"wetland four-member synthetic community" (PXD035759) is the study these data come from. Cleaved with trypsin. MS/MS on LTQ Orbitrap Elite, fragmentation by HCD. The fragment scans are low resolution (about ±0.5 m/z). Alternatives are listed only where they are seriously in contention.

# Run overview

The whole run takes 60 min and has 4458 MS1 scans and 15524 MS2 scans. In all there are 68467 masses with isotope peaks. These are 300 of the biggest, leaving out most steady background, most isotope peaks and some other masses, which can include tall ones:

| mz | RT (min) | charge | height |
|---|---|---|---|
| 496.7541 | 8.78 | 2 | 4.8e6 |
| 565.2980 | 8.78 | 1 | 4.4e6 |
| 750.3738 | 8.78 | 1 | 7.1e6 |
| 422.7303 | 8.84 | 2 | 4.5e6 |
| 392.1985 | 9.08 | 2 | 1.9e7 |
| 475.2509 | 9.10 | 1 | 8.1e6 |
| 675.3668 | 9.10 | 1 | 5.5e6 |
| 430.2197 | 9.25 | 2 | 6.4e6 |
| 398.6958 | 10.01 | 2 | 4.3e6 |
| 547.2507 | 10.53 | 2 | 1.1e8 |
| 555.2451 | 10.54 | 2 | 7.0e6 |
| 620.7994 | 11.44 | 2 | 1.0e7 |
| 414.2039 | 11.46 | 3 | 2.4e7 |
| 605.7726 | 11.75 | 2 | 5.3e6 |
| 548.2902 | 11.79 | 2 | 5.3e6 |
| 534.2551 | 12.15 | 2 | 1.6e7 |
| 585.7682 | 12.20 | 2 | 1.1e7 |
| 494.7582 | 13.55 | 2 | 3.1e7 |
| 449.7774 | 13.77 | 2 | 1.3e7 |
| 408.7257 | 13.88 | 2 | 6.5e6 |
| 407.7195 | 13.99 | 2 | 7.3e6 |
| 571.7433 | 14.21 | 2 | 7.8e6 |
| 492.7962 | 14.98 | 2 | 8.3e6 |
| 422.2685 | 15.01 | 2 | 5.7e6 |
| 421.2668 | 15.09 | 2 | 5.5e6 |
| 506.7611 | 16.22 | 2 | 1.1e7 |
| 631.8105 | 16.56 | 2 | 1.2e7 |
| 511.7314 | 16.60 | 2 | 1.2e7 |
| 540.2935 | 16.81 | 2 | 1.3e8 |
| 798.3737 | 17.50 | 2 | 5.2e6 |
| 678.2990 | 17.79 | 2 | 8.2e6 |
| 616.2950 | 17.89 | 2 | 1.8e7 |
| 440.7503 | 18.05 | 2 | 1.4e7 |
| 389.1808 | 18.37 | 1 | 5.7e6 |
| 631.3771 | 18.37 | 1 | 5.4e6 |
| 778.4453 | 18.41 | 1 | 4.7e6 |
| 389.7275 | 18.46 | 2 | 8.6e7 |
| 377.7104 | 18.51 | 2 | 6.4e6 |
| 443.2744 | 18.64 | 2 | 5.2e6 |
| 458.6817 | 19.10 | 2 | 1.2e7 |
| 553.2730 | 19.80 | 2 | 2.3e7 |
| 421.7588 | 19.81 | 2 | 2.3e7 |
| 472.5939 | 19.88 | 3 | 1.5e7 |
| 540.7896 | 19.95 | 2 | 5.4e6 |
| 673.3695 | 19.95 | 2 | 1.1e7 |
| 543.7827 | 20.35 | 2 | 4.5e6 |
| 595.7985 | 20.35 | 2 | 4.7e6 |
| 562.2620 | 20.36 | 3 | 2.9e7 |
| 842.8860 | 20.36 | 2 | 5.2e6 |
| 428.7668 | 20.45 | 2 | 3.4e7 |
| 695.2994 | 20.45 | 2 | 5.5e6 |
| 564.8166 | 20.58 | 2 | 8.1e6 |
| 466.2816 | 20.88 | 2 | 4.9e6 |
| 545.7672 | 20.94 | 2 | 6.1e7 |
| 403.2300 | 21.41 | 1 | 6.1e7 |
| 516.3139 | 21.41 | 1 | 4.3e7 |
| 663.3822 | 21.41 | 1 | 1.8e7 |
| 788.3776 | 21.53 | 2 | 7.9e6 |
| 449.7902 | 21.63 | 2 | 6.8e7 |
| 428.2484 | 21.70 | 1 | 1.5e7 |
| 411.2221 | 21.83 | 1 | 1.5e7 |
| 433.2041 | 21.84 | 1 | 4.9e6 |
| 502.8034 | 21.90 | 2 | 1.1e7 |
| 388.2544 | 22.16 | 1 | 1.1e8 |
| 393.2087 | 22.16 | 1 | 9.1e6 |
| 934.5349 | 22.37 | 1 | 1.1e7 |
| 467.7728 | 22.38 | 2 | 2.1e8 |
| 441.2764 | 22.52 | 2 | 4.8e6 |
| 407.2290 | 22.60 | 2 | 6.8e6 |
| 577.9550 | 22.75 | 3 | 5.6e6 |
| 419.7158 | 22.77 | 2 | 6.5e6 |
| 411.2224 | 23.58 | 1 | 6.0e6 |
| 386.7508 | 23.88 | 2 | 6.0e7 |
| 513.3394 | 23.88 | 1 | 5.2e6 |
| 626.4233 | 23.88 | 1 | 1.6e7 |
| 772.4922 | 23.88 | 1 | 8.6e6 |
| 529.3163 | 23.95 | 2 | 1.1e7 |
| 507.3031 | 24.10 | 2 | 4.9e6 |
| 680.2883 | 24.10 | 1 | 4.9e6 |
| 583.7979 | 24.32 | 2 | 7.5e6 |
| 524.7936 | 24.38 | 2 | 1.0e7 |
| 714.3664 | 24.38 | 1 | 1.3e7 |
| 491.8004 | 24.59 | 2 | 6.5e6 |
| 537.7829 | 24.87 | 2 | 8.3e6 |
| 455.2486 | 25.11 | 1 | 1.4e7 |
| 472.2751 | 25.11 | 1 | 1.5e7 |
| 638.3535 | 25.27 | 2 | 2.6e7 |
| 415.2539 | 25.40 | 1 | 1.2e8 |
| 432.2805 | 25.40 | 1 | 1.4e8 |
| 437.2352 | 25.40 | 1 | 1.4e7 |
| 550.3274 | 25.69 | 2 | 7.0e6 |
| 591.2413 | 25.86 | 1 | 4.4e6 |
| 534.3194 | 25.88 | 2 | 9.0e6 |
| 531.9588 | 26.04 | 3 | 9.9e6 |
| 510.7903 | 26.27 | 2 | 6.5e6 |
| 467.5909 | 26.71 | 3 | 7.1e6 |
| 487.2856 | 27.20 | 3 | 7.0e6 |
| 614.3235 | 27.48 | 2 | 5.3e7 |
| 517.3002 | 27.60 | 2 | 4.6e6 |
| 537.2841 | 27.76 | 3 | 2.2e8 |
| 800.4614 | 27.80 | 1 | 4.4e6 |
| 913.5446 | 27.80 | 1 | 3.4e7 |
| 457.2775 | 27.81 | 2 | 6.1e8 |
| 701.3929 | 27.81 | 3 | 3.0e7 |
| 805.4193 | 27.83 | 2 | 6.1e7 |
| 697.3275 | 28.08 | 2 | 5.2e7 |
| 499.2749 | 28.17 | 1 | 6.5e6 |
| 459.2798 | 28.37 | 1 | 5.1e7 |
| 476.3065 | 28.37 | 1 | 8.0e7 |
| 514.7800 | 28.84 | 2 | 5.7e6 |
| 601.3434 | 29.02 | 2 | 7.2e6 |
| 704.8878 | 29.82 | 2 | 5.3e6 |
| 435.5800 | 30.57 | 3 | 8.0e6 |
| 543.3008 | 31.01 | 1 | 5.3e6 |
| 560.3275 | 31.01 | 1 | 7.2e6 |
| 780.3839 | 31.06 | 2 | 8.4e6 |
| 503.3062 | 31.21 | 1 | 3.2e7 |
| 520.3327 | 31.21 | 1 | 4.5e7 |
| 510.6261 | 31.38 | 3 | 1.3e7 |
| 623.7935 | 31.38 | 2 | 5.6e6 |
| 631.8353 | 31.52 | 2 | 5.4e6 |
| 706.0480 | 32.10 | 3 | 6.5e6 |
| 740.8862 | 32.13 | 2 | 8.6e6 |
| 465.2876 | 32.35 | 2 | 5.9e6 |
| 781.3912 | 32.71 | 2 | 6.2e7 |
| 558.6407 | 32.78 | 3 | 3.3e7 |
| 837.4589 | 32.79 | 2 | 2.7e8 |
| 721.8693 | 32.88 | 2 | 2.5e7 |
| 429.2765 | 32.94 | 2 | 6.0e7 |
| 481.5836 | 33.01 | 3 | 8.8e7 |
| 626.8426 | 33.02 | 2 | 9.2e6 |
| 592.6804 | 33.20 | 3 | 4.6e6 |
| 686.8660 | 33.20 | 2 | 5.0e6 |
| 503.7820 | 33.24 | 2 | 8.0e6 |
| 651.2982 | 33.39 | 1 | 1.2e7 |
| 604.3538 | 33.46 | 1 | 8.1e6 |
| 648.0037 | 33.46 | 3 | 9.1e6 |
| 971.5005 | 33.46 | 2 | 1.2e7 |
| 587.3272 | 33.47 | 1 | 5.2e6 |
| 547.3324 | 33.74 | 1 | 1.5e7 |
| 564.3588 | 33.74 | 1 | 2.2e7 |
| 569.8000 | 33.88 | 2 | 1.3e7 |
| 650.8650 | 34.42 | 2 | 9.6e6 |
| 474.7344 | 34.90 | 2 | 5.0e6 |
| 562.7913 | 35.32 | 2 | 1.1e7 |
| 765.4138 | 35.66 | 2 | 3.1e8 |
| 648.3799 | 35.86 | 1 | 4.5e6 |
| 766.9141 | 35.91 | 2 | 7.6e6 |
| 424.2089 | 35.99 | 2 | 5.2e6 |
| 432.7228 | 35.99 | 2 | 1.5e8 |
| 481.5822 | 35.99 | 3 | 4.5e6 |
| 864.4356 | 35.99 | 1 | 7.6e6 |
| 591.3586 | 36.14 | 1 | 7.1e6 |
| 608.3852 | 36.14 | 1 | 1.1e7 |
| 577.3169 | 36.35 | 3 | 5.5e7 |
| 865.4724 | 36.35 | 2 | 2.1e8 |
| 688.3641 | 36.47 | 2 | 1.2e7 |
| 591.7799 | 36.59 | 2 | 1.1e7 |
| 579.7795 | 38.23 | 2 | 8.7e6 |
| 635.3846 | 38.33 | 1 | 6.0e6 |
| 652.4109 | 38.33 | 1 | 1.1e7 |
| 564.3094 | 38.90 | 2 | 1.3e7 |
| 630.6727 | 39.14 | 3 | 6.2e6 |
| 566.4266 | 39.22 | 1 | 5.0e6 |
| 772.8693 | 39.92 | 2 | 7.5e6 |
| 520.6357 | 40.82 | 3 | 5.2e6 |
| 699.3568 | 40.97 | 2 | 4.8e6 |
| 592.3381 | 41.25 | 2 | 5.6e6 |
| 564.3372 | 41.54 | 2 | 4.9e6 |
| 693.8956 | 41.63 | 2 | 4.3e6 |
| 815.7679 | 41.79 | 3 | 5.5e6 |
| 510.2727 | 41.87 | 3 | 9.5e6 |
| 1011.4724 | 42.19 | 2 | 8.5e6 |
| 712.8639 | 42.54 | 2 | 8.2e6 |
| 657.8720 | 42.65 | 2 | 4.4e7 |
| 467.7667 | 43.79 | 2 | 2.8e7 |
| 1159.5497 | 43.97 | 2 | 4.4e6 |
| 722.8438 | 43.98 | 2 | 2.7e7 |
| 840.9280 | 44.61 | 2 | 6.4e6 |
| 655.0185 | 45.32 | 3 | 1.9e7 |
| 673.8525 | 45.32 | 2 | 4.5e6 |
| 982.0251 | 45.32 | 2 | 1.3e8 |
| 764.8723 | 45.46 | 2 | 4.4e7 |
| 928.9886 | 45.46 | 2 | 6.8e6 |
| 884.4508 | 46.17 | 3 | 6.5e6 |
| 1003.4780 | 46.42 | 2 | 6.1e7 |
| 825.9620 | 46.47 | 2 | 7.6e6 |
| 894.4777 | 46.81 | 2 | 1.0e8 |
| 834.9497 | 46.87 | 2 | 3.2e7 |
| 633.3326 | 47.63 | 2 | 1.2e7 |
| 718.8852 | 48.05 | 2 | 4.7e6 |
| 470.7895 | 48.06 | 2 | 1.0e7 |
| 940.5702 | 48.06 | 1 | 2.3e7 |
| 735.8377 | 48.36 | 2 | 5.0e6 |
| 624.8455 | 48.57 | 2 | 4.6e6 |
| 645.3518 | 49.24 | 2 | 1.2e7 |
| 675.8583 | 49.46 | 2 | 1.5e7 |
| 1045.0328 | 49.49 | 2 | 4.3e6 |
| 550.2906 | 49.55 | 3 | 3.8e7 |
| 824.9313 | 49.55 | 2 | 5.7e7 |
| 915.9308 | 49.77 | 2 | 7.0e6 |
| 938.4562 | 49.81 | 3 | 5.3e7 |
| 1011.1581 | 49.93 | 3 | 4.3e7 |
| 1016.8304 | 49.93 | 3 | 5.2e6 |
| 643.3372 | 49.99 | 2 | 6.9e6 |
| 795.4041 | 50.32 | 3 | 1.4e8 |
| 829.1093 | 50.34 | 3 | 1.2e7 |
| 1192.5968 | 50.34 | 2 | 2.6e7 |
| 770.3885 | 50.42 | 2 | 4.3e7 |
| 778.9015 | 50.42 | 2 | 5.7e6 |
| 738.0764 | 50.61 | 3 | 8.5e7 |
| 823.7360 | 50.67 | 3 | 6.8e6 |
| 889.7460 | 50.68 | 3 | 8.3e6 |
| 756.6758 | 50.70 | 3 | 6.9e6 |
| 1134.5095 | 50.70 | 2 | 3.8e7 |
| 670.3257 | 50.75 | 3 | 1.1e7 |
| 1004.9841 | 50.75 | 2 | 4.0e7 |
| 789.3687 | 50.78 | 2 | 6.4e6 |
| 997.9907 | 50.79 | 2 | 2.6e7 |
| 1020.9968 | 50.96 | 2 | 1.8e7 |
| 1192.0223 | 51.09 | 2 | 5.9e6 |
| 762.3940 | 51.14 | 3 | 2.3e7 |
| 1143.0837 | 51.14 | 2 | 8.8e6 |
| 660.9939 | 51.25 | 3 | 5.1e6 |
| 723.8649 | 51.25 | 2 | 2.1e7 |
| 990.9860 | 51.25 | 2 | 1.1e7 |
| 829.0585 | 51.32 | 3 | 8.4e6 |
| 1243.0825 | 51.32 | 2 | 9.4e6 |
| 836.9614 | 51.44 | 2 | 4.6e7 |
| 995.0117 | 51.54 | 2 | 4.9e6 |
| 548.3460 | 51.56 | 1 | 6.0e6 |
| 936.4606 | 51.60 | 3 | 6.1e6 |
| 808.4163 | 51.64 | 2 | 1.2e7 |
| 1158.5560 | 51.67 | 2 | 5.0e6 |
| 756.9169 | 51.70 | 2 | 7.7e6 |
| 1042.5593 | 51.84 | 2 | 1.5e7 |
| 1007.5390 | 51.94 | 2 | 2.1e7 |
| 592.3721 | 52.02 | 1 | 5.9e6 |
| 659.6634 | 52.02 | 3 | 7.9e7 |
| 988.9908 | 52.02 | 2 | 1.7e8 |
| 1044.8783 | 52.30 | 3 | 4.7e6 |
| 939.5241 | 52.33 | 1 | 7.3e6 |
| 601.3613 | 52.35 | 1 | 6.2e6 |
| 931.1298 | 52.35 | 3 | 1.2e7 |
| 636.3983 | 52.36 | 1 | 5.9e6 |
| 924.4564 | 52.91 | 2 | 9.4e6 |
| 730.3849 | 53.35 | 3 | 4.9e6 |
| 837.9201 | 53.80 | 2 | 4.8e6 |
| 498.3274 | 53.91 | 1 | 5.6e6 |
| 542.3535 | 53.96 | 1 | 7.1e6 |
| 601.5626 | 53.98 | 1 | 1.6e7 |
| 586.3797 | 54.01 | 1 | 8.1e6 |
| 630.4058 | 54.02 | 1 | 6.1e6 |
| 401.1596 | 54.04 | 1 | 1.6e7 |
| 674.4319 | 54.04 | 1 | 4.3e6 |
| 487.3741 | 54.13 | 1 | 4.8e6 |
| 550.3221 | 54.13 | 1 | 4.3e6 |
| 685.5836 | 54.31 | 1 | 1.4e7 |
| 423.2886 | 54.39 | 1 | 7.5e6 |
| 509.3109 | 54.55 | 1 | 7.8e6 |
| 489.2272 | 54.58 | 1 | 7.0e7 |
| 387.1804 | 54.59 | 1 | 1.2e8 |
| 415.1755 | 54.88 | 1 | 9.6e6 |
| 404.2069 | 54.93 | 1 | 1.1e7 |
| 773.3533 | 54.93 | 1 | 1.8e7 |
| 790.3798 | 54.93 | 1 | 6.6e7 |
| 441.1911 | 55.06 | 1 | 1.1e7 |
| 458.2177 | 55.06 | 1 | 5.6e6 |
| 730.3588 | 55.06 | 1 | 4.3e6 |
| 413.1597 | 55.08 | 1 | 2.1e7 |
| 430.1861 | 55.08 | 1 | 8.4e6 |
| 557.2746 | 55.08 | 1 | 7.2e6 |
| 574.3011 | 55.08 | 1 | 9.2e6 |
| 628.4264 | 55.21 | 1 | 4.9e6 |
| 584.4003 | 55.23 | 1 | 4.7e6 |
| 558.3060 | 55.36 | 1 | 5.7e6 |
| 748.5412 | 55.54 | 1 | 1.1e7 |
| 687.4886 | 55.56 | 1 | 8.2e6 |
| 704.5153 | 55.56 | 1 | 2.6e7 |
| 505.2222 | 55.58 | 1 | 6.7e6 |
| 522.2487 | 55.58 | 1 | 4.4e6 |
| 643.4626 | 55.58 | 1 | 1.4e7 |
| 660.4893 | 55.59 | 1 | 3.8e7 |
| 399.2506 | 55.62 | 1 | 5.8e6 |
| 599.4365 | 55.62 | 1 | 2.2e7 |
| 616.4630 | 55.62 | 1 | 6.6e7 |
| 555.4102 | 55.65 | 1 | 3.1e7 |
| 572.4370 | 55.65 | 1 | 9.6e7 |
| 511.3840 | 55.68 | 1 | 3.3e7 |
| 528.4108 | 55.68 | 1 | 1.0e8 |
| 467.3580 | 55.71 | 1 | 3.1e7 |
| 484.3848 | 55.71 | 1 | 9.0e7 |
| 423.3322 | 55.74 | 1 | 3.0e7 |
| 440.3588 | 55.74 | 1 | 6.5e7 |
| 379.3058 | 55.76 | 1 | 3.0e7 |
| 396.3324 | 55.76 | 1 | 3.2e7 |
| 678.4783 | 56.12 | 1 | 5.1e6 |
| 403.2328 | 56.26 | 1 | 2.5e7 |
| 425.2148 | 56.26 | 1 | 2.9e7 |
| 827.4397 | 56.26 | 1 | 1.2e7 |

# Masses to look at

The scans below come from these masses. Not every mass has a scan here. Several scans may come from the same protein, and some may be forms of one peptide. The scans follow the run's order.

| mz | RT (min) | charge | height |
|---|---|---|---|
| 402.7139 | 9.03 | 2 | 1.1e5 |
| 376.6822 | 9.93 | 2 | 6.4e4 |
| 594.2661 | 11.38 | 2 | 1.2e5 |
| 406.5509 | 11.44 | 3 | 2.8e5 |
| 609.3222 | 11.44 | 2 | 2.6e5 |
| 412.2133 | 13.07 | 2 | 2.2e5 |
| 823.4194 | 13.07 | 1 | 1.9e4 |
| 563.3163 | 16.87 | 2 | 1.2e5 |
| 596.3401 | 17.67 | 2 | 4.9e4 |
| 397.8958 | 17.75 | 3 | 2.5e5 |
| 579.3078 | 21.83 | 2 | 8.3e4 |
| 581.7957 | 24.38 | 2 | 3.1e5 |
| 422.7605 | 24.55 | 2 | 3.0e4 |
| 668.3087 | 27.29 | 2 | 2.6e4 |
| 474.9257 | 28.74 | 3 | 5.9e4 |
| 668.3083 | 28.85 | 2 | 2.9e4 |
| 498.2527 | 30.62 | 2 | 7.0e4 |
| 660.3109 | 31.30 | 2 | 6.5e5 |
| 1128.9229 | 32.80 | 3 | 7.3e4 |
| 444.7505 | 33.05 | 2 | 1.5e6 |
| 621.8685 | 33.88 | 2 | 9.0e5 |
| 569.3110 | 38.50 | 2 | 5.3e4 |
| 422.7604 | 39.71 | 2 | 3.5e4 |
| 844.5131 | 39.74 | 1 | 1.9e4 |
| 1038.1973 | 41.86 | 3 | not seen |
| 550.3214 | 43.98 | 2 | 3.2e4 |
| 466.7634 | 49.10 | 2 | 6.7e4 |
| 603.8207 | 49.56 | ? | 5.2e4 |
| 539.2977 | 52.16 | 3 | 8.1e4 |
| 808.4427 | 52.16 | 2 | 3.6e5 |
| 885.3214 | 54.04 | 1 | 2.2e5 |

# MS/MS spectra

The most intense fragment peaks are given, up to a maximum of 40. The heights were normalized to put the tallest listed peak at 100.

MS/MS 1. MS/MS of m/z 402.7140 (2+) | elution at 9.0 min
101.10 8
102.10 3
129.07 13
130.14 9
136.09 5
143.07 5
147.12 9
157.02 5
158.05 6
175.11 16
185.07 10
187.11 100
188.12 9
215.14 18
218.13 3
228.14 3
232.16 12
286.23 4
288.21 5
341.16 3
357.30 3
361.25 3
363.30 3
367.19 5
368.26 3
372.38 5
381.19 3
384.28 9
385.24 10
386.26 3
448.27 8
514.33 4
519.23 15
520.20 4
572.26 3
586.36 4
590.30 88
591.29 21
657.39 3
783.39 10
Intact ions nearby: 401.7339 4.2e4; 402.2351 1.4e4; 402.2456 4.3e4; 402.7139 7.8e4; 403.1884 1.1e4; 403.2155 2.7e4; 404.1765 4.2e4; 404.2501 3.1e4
Matched peaks: 157.02: y1-H2O | 158.05: y1-NH3 | 175.11: y1 | 187.11: a2 | 215.14: b2 | 232.16: y2 | 286.23: b3 | 357.30: b4 | 361.25: y3 | 448.27: y4 | 519.23: y5 | 520.20: y5 isotope | 572.26: y6-H2O | 590.30: y6 | 591.29: y6 isotope
Sequence: TIAASEGR
Probability: 0.99
Other possibilities: none found
From: Transcriptional regulator, MerR family (Ccel_1781, B8I2Y9)

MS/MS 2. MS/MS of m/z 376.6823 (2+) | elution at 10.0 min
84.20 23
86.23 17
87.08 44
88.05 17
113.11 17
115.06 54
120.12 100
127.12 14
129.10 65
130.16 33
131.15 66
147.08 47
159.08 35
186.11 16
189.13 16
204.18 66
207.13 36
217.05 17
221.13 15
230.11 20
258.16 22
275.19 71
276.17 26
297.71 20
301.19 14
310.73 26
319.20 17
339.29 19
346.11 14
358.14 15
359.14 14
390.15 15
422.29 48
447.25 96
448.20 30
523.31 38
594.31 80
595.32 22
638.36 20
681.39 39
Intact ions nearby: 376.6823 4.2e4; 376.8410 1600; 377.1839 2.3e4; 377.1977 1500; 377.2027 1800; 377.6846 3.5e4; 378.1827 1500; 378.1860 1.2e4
Matched peaks: 87.08: a2 | 115.06: b2 | 120.12: imm F | 129.10: y1-H2O | 147.08: y1 | 186.11: y2-H2O | 204.18: y2 | 230.11: b3 | 258.16: y3-NH3 | 275.19: y3 | 422.29: y4 | 523.31: y5 | 638.36: y6
Sequence: GGDTFAGK
Probability: 0.99
Other possibilities: none found
From: Porin (DVU_0799, Q72DY0, Nitratidesulfovibrio vulgaris)

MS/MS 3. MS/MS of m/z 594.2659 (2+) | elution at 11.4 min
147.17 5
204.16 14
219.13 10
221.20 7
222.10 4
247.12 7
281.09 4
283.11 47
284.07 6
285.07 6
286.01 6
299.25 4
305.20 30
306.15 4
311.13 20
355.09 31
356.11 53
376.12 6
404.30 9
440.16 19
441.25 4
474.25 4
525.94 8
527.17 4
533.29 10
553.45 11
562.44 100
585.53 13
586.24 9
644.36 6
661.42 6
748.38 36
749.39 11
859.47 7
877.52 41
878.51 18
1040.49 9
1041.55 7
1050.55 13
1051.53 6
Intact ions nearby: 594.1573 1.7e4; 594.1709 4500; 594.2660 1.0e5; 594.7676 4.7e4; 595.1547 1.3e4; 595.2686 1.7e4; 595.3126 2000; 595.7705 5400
Matched peaks: 147.17: y1 | 204.16: y2 | 283.11: a2 | 305.20: y3 | 311.13: b2 | 404.30: y4 | 440.16: b3 | 441.25: b3 isotope | 527.17: b4 | 533.29: y5 | 585.53: precursor-H2O 2+ | 586.24: precursor-NH3 2+ | 644.36: y6-NH3 | 661.42: y6 | 748.38: y7 | 749.39: y7 isotope | 859.47: y8-H2O | 877.52: y8 | 878.51: y8 isotope | 1040.49: y9
Sequence: M[+15.9949]YESQEVTGK
Probability: 0.99
Other possibilities: none found
From: Xylulose kinase (xylB, B8I1T4)

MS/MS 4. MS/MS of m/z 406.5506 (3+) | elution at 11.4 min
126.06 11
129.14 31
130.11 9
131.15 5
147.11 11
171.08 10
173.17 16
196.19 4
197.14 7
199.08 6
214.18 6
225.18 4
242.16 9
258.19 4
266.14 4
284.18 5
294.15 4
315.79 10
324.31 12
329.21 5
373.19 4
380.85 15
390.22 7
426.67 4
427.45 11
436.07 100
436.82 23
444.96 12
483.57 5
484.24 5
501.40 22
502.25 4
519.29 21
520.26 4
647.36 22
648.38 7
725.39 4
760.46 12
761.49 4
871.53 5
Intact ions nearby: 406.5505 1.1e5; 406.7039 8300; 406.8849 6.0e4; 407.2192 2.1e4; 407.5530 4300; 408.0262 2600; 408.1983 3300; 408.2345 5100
Matched peaks: 129.14: y1-H2O | 147.11: y1 | 199.08: b2-H2O | 258.19: y2-H2O | 324.31: y5 2+ | 373.19: y3-NH3 | 380.85: y6 2+ | 390.22: y3 | 436.07: y7-H2O 2+ or y7-NH3 2+ | 444.96: y7 2+ | 501.40: y8 2+ | 519.29: y4 | 520.26: y4 isotope | 647.36: y5 | 648.38: y5 isotope | 760.46: y6 | 761.49: y6 isotope
Sequence: ESIQIKENEK
Probability: 0.99
Other possibilities: none found
From: Riboflavin biosynthesis protein RibBA (ribBA, B8I3K8)

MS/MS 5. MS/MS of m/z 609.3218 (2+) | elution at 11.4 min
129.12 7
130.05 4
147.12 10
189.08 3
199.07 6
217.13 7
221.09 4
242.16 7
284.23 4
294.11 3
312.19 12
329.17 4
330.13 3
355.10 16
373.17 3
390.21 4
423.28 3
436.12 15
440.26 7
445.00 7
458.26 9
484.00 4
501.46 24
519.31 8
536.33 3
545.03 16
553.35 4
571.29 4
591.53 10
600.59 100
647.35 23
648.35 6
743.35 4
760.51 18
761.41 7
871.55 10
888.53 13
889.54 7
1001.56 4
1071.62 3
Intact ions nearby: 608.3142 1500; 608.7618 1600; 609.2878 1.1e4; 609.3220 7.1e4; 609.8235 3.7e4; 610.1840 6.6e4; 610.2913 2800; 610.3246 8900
The same neutral mass as scan 4, in a different charge state and at about the same time. Recurring here: that scan's y1, y3, y4, y5, y6, y7 2+ and y8 2+.
Matched peaks: 129.12: y1-H2O | 147.12: y1 | 189.08: a2 | 199.07: b2-H2O | 217.13: b2 | 312.19: b3-H2O | 373.17: y3-NH3 | 390.21: y3 | 440.26: b4-H2O | 445.00: y7 2+ | 458.26: b4 | 501.46: y8 2+ | 519.31: y4 | 545.03: y9 2+ | 553.35: b5-H2O | 571.29: b5 | 600.59: precursor-H2O 2+ | 647.35: y5 | 648.35: y5 isotope | 743.35: y6-NH3 | 760.51: y6 | 761.41: y6 isotope | 871.55: y7-NH3 | 888.53: y7 | 889.54: y7 isotope | 1001.56: y8
Sequence: ESIQIKENEK
Probability: 0.99
Other possibilities: none found
From: Riboflavin biosynthesis protein RibBA (ribBA, B8I3K8)

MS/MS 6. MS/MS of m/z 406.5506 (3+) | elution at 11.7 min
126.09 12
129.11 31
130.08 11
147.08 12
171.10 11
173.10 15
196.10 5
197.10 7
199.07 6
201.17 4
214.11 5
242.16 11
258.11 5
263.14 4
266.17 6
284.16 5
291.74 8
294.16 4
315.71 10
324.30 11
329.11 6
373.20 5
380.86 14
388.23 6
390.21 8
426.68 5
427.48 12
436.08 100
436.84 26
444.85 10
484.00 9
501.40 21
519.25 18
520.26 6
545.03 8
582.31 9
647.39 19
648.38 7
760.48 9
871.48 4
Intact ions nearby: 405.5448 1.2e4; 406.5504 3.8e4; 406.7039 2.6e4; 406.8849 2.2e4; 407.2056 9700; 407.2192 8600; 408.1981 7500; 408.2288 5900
The same precursor as scan 4 and at about the same time. Shared peaks include that scan's y3, y4, y5, y5 2+, y6, y6 2+, y7 2+ and y8 2+.
Matched peaks: 129.11: y1-H2O | 147.08: y1 | 199.07: b2-H2O | 258.11: y2-H2O | 324.30: y5 2+ | 373.20: y3-NH3 | 380.86: y6 2+ | 390.21: y3 | 436.08: y7-H2O 2+ or y7-NH3 2+ | 444.85: y7 2+ | 501.40: y8 2+ | 519.25: y4 | 520.26: y4 isotope | 545.03: y9 2+ | 647.39: y5 | 648.38: y5 isotope | 760.48: y6 | 871.48: y7-NH3
Sequence: ESIQIKENEK
Probability: 0.99
Other possibilities: none found
From: Riboflavin biosynthesis protein RibBA (ribBA, B8I3K8)

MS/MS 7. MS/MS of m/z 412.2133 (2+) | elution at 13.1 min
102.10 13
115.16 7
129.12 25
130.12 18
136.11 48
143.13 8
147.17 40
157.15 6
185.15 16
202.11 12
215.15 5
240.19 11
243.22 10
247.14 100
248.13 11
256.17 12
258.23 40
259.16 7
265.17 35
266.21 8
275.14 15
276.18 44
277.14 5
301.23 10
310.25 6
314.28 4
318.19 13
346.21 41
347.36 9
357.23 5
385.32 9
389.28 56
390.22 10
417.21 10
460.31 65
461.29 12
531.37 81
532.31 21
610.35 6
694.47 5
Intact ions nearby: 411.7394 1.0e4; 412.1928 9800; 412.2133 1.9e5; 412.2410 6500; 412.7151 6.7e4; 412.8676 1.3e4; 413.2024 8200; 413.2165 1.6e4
Matched peaks: 102.10: a1 | 129.12: y1-H2O | 136.11: imm Y | 147.17: y1 | 258.23: y2-H2O | 265.17: a2 | 275.14: b2-H2O | 276.18: y2 | 346.21: b3-H2O | 389.28: y3 | 390.22: y3 isotope | 417.21: b4-H2O | 460.31: y4 | 461.29: y4 isotope | 531.37: y5 | 532.31: y5 isotope | 694.47: y6
Sequence: EYAALEK
Probability: 0.98
Other possibilities: none found
From: Transcriptional regulator MraZ (mraZ, B8I6G5)

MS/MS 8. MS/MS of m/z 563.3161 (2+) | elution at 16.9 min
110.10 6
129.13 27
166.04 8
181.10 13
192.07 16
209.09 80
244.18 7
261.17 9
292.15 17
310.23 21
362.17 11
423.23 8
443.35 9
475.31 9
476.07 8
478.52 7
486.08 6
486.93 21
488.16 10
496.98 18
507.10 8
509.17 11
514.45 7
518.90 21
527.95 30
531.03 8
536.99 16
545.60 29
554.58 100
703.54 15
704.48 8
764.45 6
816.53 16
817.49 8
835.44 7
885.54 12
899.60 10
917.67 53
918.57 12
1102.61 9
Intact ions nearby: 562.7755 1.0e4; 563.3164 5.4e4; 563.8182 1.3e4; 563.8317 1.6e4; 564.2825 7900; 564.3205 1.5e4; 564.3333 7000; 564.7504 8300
Matched peaks: 110.10: imm H | 129.13: y1-H2O | 181.10: a2 | 209.09: b2 | 244.18: y2-NH3 | 261.17: y2 | 292.15: b3-H2O | 310.23: b3 | 362.17: y3 | 423.23: b4 | 475.31: y4 | 518.90: y9-H2O 2+ | 527.95: y9 2+ | 554.58: precursor-H2O 2+ | 703.54: y6 | 704.48: y6 isotope | 764.45: b7 | 816.53: y7 | 817.49: y7 isotope | 899.60: y8-H2O | 917.67: y8 | 918.57: y8 isotope
Sequence: AHTIVELTNK
Probability: 0.99
Other possibilities: none found
From: Riboflavin biosynthesis protein RibBA (ribBA, B8I3K8)

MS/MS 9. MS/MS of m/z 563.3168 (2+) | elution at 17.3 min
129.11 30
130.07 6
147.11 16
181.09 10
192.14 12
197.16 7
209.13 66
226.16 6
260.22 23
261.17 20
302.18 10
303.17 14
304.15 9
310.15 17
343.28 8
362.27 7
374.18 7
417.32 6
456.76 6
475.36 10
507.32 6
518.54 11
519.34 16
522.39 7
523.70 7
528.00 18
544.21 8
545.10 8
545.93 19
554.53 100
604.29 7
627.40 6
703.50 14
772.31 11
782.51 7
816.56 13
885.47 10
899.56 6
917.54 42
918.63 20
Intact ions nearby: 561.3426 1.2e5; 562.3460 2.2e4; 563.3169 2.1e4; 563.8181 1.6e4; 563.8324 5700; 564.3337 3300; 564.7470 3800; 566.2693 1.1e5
The same precursor as scan 8 and at about the same time. Recurring here: that scan's b3, y2, y3, y4, y6, y7, y8 and y9 2+.
Matched peaks: 129.11: y1-H2O | 147.11: y1 | 181.09: a2 | 192.14: b2-NH3 | 209.13: b2 | 261.17: y2 | 303.17: y5 2+ | 310.15: b3 | 343.28: y6-H2O 2+ | 362.27: y3 | 475.36: y4 | 522.39: b5 | 528.00: y9 2+ | 554.53: precursor-H2O 2+ | 604.29: y5 | 703.50: y6 | 816.56: y7 | 899.56: y8-H2O | 917.54: y8 | 918.63: y8 isotope
Sequence: AHTIVELTNK
Probability: 0.99
Other possibilities: none found
From: Riboflavin biosynthesis protein RibBA (ribBA, B8I3K8)

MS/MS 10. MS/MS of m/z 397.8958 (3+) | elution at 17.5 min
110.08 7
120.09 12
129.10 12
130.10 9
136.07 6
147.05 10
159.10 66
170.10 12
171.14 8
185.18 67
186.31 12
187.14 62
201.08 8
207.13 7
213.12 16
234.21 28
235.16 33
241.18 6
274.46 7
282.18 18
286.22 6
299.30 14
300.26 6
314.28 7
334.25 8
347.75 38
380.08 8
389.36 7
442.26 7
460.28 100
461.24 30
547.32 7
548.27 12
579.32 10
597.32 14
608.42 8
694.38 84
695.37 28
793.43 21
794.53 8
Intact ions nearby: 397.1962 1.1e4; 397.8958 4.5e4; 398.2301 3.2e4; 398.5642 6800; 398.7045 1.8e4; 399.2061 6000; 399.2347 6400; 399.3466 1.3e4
Matched peaks: 110.08: imm H | 129.10: y1-H2O | 147.05: y1 | 185.18: a2 | 213.12: b2 | 234.21: y2 | 282.18: b3-H2O | 299.30: y5 2+ | 300.26: b3 | 347.75: y6 2+ | 442.26: y4-H2O | 460.28: y4 | 461.24: y4 isotope | 579.32: y5-H2O | 597.32: y5 | 694.38: y6 | 695.37: y6 isotope | 793.43: y7 | 794.53: y7 isotope
Sequence: VLSVVPHPESK
Probability: 0.99
Other possibilities: none found
From: Phenylalanine--tRNA ligase beta subunit (pheT, B8I1X1)

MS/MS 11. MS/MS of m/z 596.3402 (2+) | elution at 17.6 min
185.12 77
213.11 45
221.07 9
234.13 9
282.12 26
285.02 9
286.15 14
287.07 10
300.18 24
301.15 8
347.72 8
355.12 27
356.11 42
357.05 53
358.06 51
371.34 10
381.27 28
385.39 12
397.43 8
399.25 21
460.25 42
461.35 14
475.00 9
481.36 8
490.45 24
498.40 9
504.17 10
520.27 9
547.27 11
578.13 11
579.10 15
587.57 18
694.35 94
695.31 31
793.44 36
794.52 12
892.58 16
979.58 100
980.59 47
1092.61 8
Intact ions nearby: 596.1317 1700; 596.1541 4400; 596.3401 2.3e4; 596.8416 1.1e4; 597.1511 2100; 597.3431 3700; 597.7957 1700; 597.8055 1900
The same neutral mass as scan 10, in a different charge state and at about the same time. Recurring here: scan 10's b2, b3, y2, y4, y6, y6 2+ and y7.
Matched peaks: 185.12: a2 | 213.11: b2 | 234.13: y2 | 282.12: b3-H2O | 300.18: b3 | 347.72: y6 2+ | 371.34: a4 | 381.27: b4-H2O | 397.43: y7 2+ | 399.25: b4 | 460.25: y4 | 461.35: y4 isotope | 490.45: y9 2+ | 498.40: b5 | 547.27: y10 2+ | 587.57: precursor-H2O 2+ | 694.35: y6 | 695.31: y6 isotope | 793.44: y7 | 794.52: y7 isotope | 892.58: y8 | 979.58: y9 | 980.59: y9 isotope | 1092.61: y10
Sequence: VLSVVPHPESK
Probability: 0.99
Other possibilities: none found
From: Phenylalanine--tRNA ligase beta subunit (pheT, B8I1X1)

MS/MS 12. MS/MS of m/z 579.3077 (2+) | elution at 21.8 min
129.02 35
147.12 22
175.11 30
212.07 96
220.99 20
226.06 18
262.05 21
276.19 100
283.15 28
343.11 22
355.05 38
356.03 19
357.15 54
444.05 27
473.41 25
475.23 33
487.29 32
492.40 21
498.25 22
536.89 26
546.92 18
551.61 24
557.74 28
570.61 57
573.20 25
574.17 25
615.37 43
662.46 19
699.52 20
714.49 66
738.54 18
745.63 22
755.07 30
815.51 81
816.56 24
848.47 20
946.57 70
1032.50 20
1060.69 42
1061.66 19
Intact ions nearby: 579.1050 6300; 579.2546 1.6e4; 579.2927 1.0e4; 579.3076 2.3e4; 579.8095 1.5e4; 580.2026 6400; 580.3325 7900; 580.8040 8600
Matched peaks: 175.11: y1 | 212.07: b2 | 343.11: b3 | 487.29: y4 | 570.61: precursor-H2O 2+ | 615.37: y5 | 714.49: y6 | 815.51: y7 | 816.56: y7 isotope | 946.57: y8 | 1060.69: y9 | 1061.66: y9 isotope
Sequence: PNMTVQALQR
Probability: 0.99
Other possibilities: none found
From: Phenylalanine--tRNA ligase beta subunit (pheT, B8I1X1)

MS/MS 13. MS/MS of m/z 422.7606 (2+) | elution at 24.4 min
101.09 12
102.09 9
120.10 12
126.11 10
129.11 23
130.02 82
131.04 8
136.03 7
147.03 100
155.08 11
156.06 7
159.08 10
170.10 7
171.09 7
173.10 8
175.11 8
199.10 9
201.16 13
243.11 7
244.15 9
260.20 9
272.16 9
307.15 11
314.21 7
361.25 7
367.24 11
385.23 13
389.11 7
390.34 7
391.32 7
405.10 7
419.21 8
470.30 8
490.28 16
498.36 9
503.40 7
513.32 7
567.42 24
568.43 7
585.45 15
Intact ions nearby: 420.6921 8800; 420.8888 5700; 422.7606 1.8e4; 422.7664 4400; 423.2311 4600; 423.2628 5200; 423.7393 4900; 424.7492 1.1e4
Matched peaks: 129.11: y1-H2O | 130.02: y1-NH3 | 147.03: y1 | 173.10: a2 | 201.16: b2 | 243.11: y2-NH3 | 244.15: a3 | 260.20: y2 | 272.16: b3 | 361.25: y3 | 367.24: b4-H2O | 385.23: b4 | 567.42: b6-H2O | 568.43: b6-H2O isotope | 585.45: b6
Sequence: EAALVTLK
Probability: 0.99
Other possibilities: none found
From: Cobalt ABC transporter, permease protein, putative (DVU_1057, Q72D72, Nitratidesulfovibrio vulgaris)

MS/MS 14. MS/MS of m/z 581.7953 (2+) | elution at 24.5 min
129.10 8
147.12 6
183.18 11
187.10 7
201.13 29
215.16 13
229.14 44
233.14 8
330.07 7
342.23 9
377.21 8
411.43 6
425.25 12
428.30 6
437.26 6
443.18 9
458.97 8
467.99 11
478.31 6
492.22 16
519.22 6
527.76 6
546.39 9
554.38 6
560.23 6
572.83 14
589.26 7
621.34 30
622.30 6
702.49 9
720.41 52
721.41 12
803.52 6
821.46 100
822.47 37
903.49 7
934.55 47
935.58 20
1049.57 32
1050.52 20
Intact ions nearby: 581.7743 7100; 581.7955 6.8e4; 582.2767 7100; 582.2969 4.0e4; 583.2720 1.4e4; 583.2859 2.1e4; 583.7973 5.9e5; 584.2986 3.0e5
Matched peaks: 129.10: y1-H2O | 147.12: y1 | 201.13: a2 | 229.14: b2 | 342.23: b3 | 377.21: y3 | 411.43: y7 2+ | 425.25: b4-H2O | 443.18: b4 | 458.97: y8-H2O 2+ | 467.99: y8 2+ | 492.22: y4 | 572.83: precursor-H2O 2+ | 621.34: y5 | 622.30: y5 isotope | 720.41: y6 | 721.41: y6 isotope | 803.52: y7-H2O | 821.46: y7 | 822.47: y7 isotope | 934.55: y8 | 935.58: y8 isotope | 1049.57: y9 | 1050.52: y9 isotope
Sequence: LDITVEDTEK
Probability: 0.99
Other possibilities: none found
From: Phenylalanine--tRNA ligase beta subunit (pheT, B8I1X1)

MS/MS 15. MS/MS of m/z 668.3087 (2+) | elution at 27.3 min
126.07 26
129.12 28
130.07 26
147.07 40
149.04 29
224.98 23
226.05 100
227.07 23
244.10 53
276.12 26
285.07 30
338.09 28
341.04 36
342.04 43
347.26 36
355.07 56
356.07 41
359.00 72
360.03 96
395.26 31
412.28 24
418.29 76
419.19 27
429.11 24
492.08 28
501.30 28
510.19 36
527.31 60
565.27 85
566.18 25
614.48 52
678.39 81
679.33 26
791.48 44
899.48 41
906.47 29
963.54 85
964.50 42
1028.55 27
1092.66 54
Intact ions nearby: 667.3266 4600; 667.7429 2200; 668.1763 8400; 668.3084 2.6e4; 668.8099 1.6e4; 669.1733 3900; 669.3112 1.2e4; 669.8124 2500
Matched peaks: 129.12: y1-H2O | 147.07: y1 | 226.05: b2-H2O | 244.10: b2 | 276.12: y2 | 347.26: y3 | 355.07: b3-H2O | 412.28: b4-H2O | 418.29: y4 | 419.19: y4 isotope | 527.31: b5-H2O | 565.27: y5 | 566.18: y5 isotope | 678.39: y6 | 679.33: y6 isotope | 791.48: y7 | 906.47: y8 | 963.54: y9 | 964.50: y9 isotope | 1092.66: y10
Sequence: ENEGDLLM[+15.9949]AAEK
Probability: 0.99
Other possibilities: none found
From: Riboflavin biosynthesis protein RibBA (ribBA, B8I3K8)

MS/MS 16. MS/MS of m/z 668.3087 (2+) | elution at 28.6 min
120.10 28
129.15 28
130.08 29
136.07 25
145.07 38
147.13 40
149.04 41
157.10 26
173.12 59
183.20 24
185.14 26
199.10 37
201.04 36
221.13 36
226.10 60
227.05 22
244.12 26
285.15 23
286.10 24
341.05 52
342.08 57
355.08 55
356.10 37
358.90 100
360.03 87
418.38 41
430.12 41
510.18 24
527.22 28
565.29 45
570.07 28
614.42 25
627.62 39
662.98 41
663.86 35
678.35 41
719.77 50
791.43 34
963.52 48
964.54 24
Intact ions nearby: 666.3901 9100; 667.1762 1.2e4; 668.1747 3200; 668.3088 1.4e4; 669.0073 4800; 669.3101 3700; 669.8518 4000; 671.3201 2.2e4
Same precursor as scan 15. Recurring here: that scan's b2, y1, y4, y5, y6, y7 and y9.
Matched peaks: 129.15: y1-H2O | 130.08: y1-NH3 | 147.13: y1 | 226.10: b2-H2O | 244.12: b2 | 355.08: b3-H2O | 418.38: y4 | 430.12: b4 | 527.22: b5-H2O | 565.29: y5 | 678.35: y6 | 791.43: y7 | 963.52: y9 | 964.54: y9 isotope
Sequence: ENEGDLLM[+15.9949]AAEK
Probability: 0.99
Other possibilities: none found
From: Riboflavin biosynthesis protein RibBA (ribBA, B8I3K8)

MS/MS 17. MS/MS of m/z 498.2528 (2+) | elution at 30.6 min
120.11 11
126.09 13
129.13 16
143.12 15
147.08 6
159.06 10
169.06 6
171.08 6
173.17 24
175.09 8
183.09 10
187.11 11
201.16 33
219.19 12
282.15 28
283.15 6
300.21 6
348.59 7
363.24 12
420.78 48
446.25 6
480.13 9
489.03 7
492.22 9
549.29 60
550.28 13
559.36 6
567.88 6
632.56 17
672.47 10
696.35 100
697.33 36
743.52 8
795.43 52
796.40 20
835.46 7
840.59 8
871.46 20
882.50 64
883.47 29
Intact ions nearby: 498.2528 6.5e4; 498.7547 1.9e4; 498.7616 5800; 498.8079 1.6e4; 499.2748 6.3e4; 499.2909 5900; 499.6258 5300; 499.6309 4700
Matched peaks: 120.11: imm F | 173.17: a2 | 175.09: y1 | 183.09: b2-H2O | 201.16: b2 | 282.15: b3-H2O | 300.21: b3 | 348.59: y6 2+ | 363.24: y3 | 492.22: y4 | 549.29: y5 | 550.28: y5 isotope | 672.47: b7-H2O | 696.35: y6 | 697.33: y6 isotope | 795.43: y7 | 796.40: y7 isotope | 882.50: y8 | 883.47: y8 isotope
Sequence: ISVFGEGMR
Probability: 0.99
Other possibilities: none found
From: aspartate kinase (Ccel_0524, B8I6L4)

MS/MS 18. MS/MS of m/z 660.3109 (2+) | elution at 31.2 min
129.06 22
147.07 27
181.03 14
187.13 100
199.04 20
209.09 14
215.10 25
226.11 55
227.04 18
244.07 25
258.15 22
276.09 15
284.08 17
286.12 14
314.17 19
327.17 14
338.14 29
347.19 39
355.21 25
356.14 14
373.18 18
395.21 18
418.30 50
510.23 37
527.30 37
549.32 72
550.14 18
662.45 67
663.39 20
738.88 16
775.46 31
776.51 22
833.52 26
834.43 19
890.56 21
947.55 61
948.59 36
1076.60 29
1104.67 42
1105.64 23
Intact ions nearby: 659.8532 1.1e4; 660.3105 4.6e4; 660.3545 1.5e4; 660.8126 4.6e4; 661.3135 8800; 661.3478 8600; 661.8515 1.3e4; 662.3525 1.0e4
Relative to scan 15, the neutral mass is about 16.00 Da lighter. Recurring here: scan 15's b2, y1, y2, y3 and y4. Shifted by that mass: scan 15's y5 to 549.32, y6 to 662.45, y7 to 775.46, y8 to 890.56, y9 to 947.55.
Matched peaks: 129.06: y1-H2O | 147.07: y1 | 226.11: b2-H2O | 244.07: b2 | 258.15: y2-H2O | 276.09: y2 | 347.19: y3 | 355.21: b3-H2O | 373.18: b3 | 418.30: y4 | 527.30: b5-H2O | 549.32: y5 | 550.14: y5 isotope | 662.45: y6 | 663.39: y6 isotope | 775.46: y7 | 890.56: y8 | 947.55: y9 | 948.59: y9 isotope | 1076.60: y10
Sequence: ENEGDLLMAAEK
Probability: 0.99
Other possibilities: none found
From: Riboflavin biosynthesis protein RibBA (ribBA, B8I3K8)

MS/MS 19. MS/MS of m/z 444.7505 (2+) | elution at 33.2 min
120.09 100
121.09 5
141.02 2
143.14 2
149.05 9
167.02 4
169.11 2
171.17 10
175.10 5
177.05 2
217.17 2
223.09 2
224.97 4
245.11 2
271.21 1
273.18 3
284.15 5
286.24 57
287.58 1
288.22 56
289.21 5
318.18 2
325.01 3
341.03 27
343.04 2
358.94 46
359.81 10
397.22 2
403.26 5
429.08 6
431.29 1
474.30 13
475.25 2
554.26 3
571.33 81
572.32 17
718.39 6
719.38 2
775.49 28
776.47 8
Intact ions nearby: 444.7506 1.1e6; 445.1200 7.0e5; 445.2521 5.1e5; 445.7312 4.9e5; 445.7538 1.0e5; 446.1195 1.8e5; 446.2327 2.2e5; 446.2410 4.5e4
Matched peaks: 120.09: imm F | 143.14: a2 | 171.17: b2 | 175.10: y1 | 271.21: y2-NH3 | 286.24: y5 2+ | 288.22: y2 | 318.18: b3 | 397.22: b4-H2O | 403.26: y3 | 474.30: y4 | 475.25: y4 isotope | 554.26: y5-NH3 | 571.33: y5 | 572.32: y5 isotope | 718.39: y6 | 719.38: y6 isotope | 775.49: y7 | 776.47: y7 isotope
Sequence: LGFPADLR
Probability: 0.99
Other possibilities: none found
From: Riboflavin biosynthesis protein RibBA (ribBA, B8I3K8)

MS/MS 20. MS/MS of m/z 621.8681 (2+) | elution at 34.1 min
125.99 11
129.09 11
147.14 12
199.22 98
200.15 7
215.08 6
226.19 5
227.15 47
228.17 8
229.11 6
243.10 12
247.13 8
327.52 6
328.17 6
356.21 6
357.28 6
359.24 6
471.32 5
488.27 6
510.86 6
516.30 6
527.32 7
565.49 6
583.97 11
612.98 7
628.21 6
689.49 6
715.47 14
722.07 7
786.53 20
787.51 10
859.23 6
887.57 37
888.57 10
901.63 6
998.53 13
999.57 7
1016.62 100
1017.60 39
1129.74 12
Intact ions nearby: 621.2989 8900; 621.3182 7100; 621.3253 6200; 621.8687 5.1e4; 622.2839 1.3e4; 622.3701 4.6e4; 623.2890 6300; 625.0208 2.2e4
Matched peaks: 129.09: y1-H2O | 147.14: y1 | 199.22: a2 | 227.15: b2 | 328.17: a3 | 356.21: b3 | 359.24: y3 | 471.32: y4-NH3 | 488.27: y4 | 565.49: y10 2+ | 612.98: precursor-H2O 2+ | 715.47: y6 | 786.53: y7 | 787.51: y7 isotope | 887.57: y8 | 888.57: y8 isotope | 998.53: y9-H2O | 1016.62: y9 | 1017.60: y9 isotope | 1129.74: y10
Sequence: IIETANLEVIK
Probability: 0.90
Other possibilities: none found
From: DivIVA family protein (Ccel_3443, B8I1U6)

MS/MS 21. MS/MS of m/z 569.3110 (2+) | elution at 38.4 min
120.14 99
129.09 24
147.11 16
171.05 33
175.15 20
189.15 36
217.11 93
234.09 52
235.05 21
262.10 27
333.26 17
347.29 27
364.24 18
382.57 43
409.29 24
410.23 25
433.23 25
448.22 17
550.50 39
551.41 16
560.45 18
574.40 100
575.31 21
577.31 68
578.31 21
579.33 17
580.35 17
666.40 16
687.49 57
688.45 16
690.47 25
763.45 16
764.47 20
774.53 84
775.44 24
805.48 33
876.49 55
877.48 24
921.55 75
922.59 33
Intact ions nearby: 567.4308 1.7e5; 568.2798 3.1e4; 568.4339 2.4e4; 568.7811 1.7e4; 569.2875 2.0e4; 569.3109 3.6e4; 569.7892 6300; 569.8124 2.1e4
Matched peaks: 120.14: imm F | 129.09: y1-H2O | 147.11: y1 | 189.15: a2 | 217.11: b2 | 347.29: y3 | 364.24: b3 | 433.23: b4-H2O | 560.45: precursor-H2O 2+ | 574.40: y6 | 575.31: y6 isotope | 687.49: y7 | 688.45: y7 isotope | 763.45: a8 | 774.53: y8 | 775.44: y8 isotope | 921.55: y9 | 922.59: y9 isotope
Sequence: TDFSIGAVSIK
Probability: 0.99
Other possibilities: none found
From: RsgI N-terminal anti-sigma domain-containing protein (Ccel_1740, B8I2U8)

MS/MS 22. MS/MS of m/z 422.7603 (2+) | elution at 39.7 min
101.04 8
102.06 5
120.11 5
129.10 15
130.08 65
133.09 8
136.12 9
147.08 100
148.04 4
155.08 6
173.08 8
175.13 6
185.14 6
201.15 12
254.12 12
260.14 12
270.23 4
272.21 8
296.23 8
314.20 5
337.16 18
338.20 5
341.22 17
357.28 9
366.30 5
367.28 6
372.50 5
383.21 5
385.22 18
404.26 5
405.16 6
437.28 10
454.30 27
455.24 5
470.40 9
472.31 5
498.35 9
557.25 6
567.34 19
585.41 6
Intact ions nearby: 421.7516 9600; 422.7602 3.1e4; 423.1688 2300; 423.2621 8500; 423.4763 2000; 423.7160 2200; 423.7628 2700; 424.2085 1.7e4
Same precursor as scan 13, but 15 min later. Shared peaks include scan 13's b2, b3, b4, b6, y1 and y2.
Matched peaks: 129.10: y1-H2O | 130.08: y1-NH3 | 147.08: y1 | 173.08: a2 | 201.15: b2 | 254.12: b3-H2O | 260.14: y2 | 272.21: b3 | 357.28: a4 | 367.28: b4-H2O | 385.22: b4 | 567.34: b6-H2O | 585.41: b6
Sequence: EAALVTLK
Probability: 0.85
Other possibilities: LSSSPLLK, probability 0.10
More than one sequence is compatible with the scan.
From: Cobalt ABC transporter, permease protein, putative (DVU_1057, Q72D72, Nitratidesulfovibrio vulgaris)

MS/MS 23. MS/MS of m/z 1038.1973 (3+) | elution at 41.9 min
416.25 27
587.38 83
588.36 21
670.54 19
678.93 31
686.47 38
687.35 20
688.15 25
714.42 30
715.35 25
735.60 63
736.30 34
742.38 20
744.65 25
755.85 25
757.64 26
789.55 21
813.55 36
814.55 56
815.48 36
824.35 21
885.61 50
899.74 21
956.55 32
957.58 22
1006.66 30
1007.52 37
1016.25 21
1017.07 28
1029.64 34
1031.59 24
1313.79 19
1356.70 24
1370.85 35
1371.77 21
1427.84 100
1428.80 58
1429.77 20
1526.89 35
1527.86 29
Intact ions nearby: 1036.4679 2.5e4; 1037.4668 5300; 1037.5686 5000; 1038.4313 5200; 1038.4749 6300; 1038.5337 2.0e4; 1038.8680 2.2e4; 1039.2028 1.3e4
Matched peaks: 416.25: y4 | 587.38: y6 | 588.36: y6 isotope | 686.47: y7 | 687.35: y7 isotope | 688.15: b15 2+ | 714.42: y17 2+ | 742.38: b8-H2O | 744.65: b16 2+ | 757.64: y8 | 813.55: y19 2+ | 814.55: y9 | 815.48: y9 isotope | 885.61: y10 | 956.55: y11 | 1031.59: b11 | 1313.79: y15 | 1356.70: b15-H2O | 1370.85: y16 | 1371.77: y16 isotope | 1427.84: y17 | 1428.80: y17 isotope | 1526.89: y18 | 1527.86: y18 isotope
Sequence: VTSSAADQTGLNAGTIVVGGGGDQAAGAVGNGIVK
Probability: 0.90
Other possibilities: none found
From: Xylulose kinase (xylB, B8I1T4)

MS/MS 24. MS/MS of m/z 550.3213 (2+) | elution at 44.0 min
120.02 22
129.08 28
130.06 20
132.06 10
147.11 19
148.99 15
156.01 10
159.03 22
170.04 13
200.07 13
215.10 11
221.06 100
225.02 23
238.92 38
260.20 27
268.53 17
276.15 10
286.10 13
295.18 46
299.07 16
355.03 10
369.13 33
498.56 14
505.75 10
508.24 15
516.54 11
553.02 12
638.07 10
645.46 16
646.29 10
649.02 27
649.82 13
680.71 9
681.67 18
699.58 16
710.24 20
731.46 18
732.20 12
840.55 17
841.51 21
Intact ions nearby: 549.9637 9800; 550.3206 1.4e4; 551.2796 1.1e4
Matched peaks: 129.08: y1-H2O | 147.11: y1 | 260.20: y2 | 508.24: b5-H2O | 645.46: y6 | 840.55: b8
Sequence: LDIIANEALK
Probability: 0.55
Other possibilities: none found
From: LysM domain-containing protein (Ccel_1507, B8I233), if the peptide is right

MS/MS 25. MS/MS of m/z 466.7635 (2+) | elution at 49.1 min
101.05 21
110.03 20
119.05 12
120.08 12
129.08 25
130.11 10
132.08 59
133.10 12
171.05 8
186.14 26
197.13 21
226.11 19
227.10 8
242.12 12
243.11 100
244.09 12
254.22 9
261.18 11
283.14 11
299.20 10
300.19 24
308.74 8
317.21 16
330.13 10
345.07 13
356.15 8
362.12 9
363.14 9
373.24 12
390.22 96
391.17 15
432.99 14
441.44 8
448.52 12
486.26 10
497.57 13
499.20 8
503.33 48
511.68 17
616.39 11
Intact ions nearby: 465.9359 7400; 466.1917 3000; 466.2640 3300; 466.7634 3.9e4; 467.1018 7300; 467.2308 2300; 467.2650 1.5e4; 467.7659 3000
Matched peaks: 120.08: imm F | 132.08: y1 | 226.11: b2-NH3 | 243.11: b2 | 299.20: y3-H2O | 300.19: y3-NH3 | 317.21: y3 | 362.12: a3 | 373.24: b3-NH3 | 390.22: b3 | 391.17: b3 isotope | 486.26: b4-NH3 | 503.33: b4 | 616.39: b5
Sequence: NQFILGQI
Probability: 0.99
Other possibilities: none found
From: Uncharacterized protein (Ccel_2150, B8I460)

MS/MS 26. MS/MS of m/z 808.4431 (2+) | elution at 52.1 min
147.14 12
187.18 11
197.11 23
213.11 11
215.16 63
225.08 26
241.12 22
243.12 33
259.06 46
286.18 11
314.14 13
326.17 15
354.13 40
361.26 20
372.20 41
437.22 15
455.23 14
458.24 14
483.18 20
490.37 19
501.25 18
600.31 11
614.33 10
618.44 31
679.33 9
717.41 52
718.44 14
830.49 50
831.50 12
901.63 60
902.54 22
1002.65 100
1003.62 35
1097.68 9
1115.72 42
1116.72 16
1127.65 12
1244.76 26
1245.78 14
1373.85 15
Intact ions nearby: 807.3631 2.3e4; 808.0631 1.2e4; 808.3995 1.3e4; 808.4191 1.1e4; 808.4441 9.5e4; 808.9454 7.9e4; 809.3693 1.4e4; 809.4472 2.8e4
Matched peaks: 147.14: y1 | 215.16: a2 | 225.08: b2-H2O | 243.12: b2 | 354.13: b3-H2O | 361.26: y3 | 372.20: b3 | 483.18: b4-H2O | 490.37: y4 | 501.25: b4 | 600.31: y5-H2O | 614.33: b5 | 618.44: y5 | 717.41: y6 | 718.44: y6 isotope | 830.49: y7 | 831.50: y7 isotope | 901.63: y8 | 902.54: y8 isotope | 1002.65: y9 | 1003.62: y9 isotope | 1097.68: y10-H2O | 1115.72: y10 | 1116.72: y10 isotope | 1244.76: y11 | 1245.78: y11 isotope | 1373.85: y12
Sequence: ELEELTALVQETLK
Probability: 0.99
Other possibilities: none found
From: Transcriptional regulator, MerR family (Ccel_1781, B8I2Y9)

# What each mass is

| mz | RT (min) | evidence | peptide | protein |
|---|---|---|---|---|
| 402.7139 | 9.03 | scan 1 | TIAASEGR | Transcriptional regulator, MerR family (B8I2Y9) |
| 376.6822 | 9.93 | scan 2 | GGDTFAGK | Porin (Q72DY0) |
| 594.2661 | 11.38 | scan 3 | M[+15.9949]YESQEVTGK | xylB |
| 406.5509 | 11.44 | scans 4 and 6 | ESIQIKENEK | ribBA |
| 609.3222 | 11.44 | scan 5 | ESIQIKENEK | ribBA |
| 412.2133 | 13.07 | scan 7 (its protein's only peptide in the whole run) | EYAALEK | mraZ (rests on one peptide) |
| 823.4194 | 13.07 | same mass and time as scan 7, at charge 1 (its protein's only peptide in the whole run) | EYAALEK | mraZ (rests on one peptide) |
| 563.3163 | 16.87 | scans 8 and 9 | AHTIVELTNK | ribBA |
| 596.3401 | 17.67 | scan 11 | VLSVVPHPESK | pheT |
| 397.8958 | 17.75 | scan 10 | VLSVVPHPESK | pheT |
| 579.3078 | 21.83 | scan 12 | PNMTVQALQR | pheT |
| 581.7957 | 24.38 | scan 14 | LDITVEDTEK | pheT |
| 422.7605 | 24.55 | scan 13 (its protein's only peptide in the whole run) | EAALVTLK | Cobalt ABC transporter, permease protein, putative (Q72D72) (rests on one peptide) |
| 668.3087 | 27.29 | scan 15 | ENEGDLLM[+15.9949]AAEK | ribBA |
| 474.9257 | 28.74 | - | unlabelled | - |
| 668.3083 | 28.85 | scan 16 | ENEGDLLM[+15.9949]AAEK | ribBA |
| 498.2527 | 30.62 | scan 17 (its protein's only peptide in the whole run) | ISVFGEGMR | aspartate kinase (B8I6L4) (rests on one peptide) |
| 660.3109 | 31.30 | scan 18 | ENEGDLLMAAEK | ribBA |
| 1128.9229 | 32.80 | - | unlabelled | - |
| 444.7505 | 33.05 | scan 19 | LGFPADLR | ribBA |
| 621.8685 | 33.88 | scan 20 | IIETANLEVIK | DivIVA family protein (B8I1U6) |
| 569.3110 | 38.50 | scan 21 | TDFSIGAVSIK | RsgI N-terminal anti-sigma domain-containing protein (B8I2U8) |
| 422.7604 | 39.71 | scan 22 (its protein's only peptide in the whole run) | EAALVTLK | Cobalt ABC transporter, permease protein, putative (Q72D72) (rests on one peptide) |
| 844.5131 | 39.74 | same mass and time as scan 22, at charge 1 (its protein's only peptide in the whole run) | EAALVTLK | Cobalt ABC transporter, permease protein, putative (Q72D72) (rests on one peptide) |
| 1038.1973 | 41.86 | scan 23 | VTSSAADQTGLNAGTIVVGGGGDQAAGAVGNGIVK | xylB |
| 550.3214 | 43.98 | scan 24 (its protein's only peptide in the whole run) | LDIIANEALK (uncertain) | LysM domain-containing protein (B8I233), if the peptide is right (rests on one peptide) |
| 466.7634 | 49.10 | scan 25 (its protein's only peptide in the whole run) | NQFILGQI | Uncharacterized protein (B8I460) (rests on one peptide) |
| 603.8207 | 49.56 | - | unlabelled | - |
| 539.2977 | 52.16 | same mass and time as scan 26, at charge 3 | ELEELTALVQETLK | Transcriptional regulator, MerR family (B8I2Y9) |
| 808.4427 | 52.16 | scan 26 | ELEELTALVQETLK | Transcriptional regulator, MerR family (B8I2Y9) |
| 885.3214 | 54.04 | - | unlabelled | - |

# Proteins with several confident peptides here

- Scans 1 and 26: 2 peptides of Transcriptional regulator, MerR family (Ccel_1781, B8I2Y9). These scans cover residues 104-111 and 165-178 of its 254 residues.
- Scans 3 and 23: 2 peptides of Xylulose kinase (xylB, B8I1T4). These scans cover residues 208-252 of its 509 residues.
- Scans 4, 5, 6, 8, 9, 15, 16, 18 and 19: 4 peptides of Riboflavin biosynthesis protein RibBA (ribBA, B8I3K8). These scans cover residues 28-39, 104-113, 324-331 and 372-381 of its 420 residues.
- Scans 10, 11, 12 and 14: 3 peptides of Phenylalanine--tRNA ligase beta subunit (pheT, B8I1X1). These scans cover residues 51-61, 206-215 and 368-377 of its 793 residues.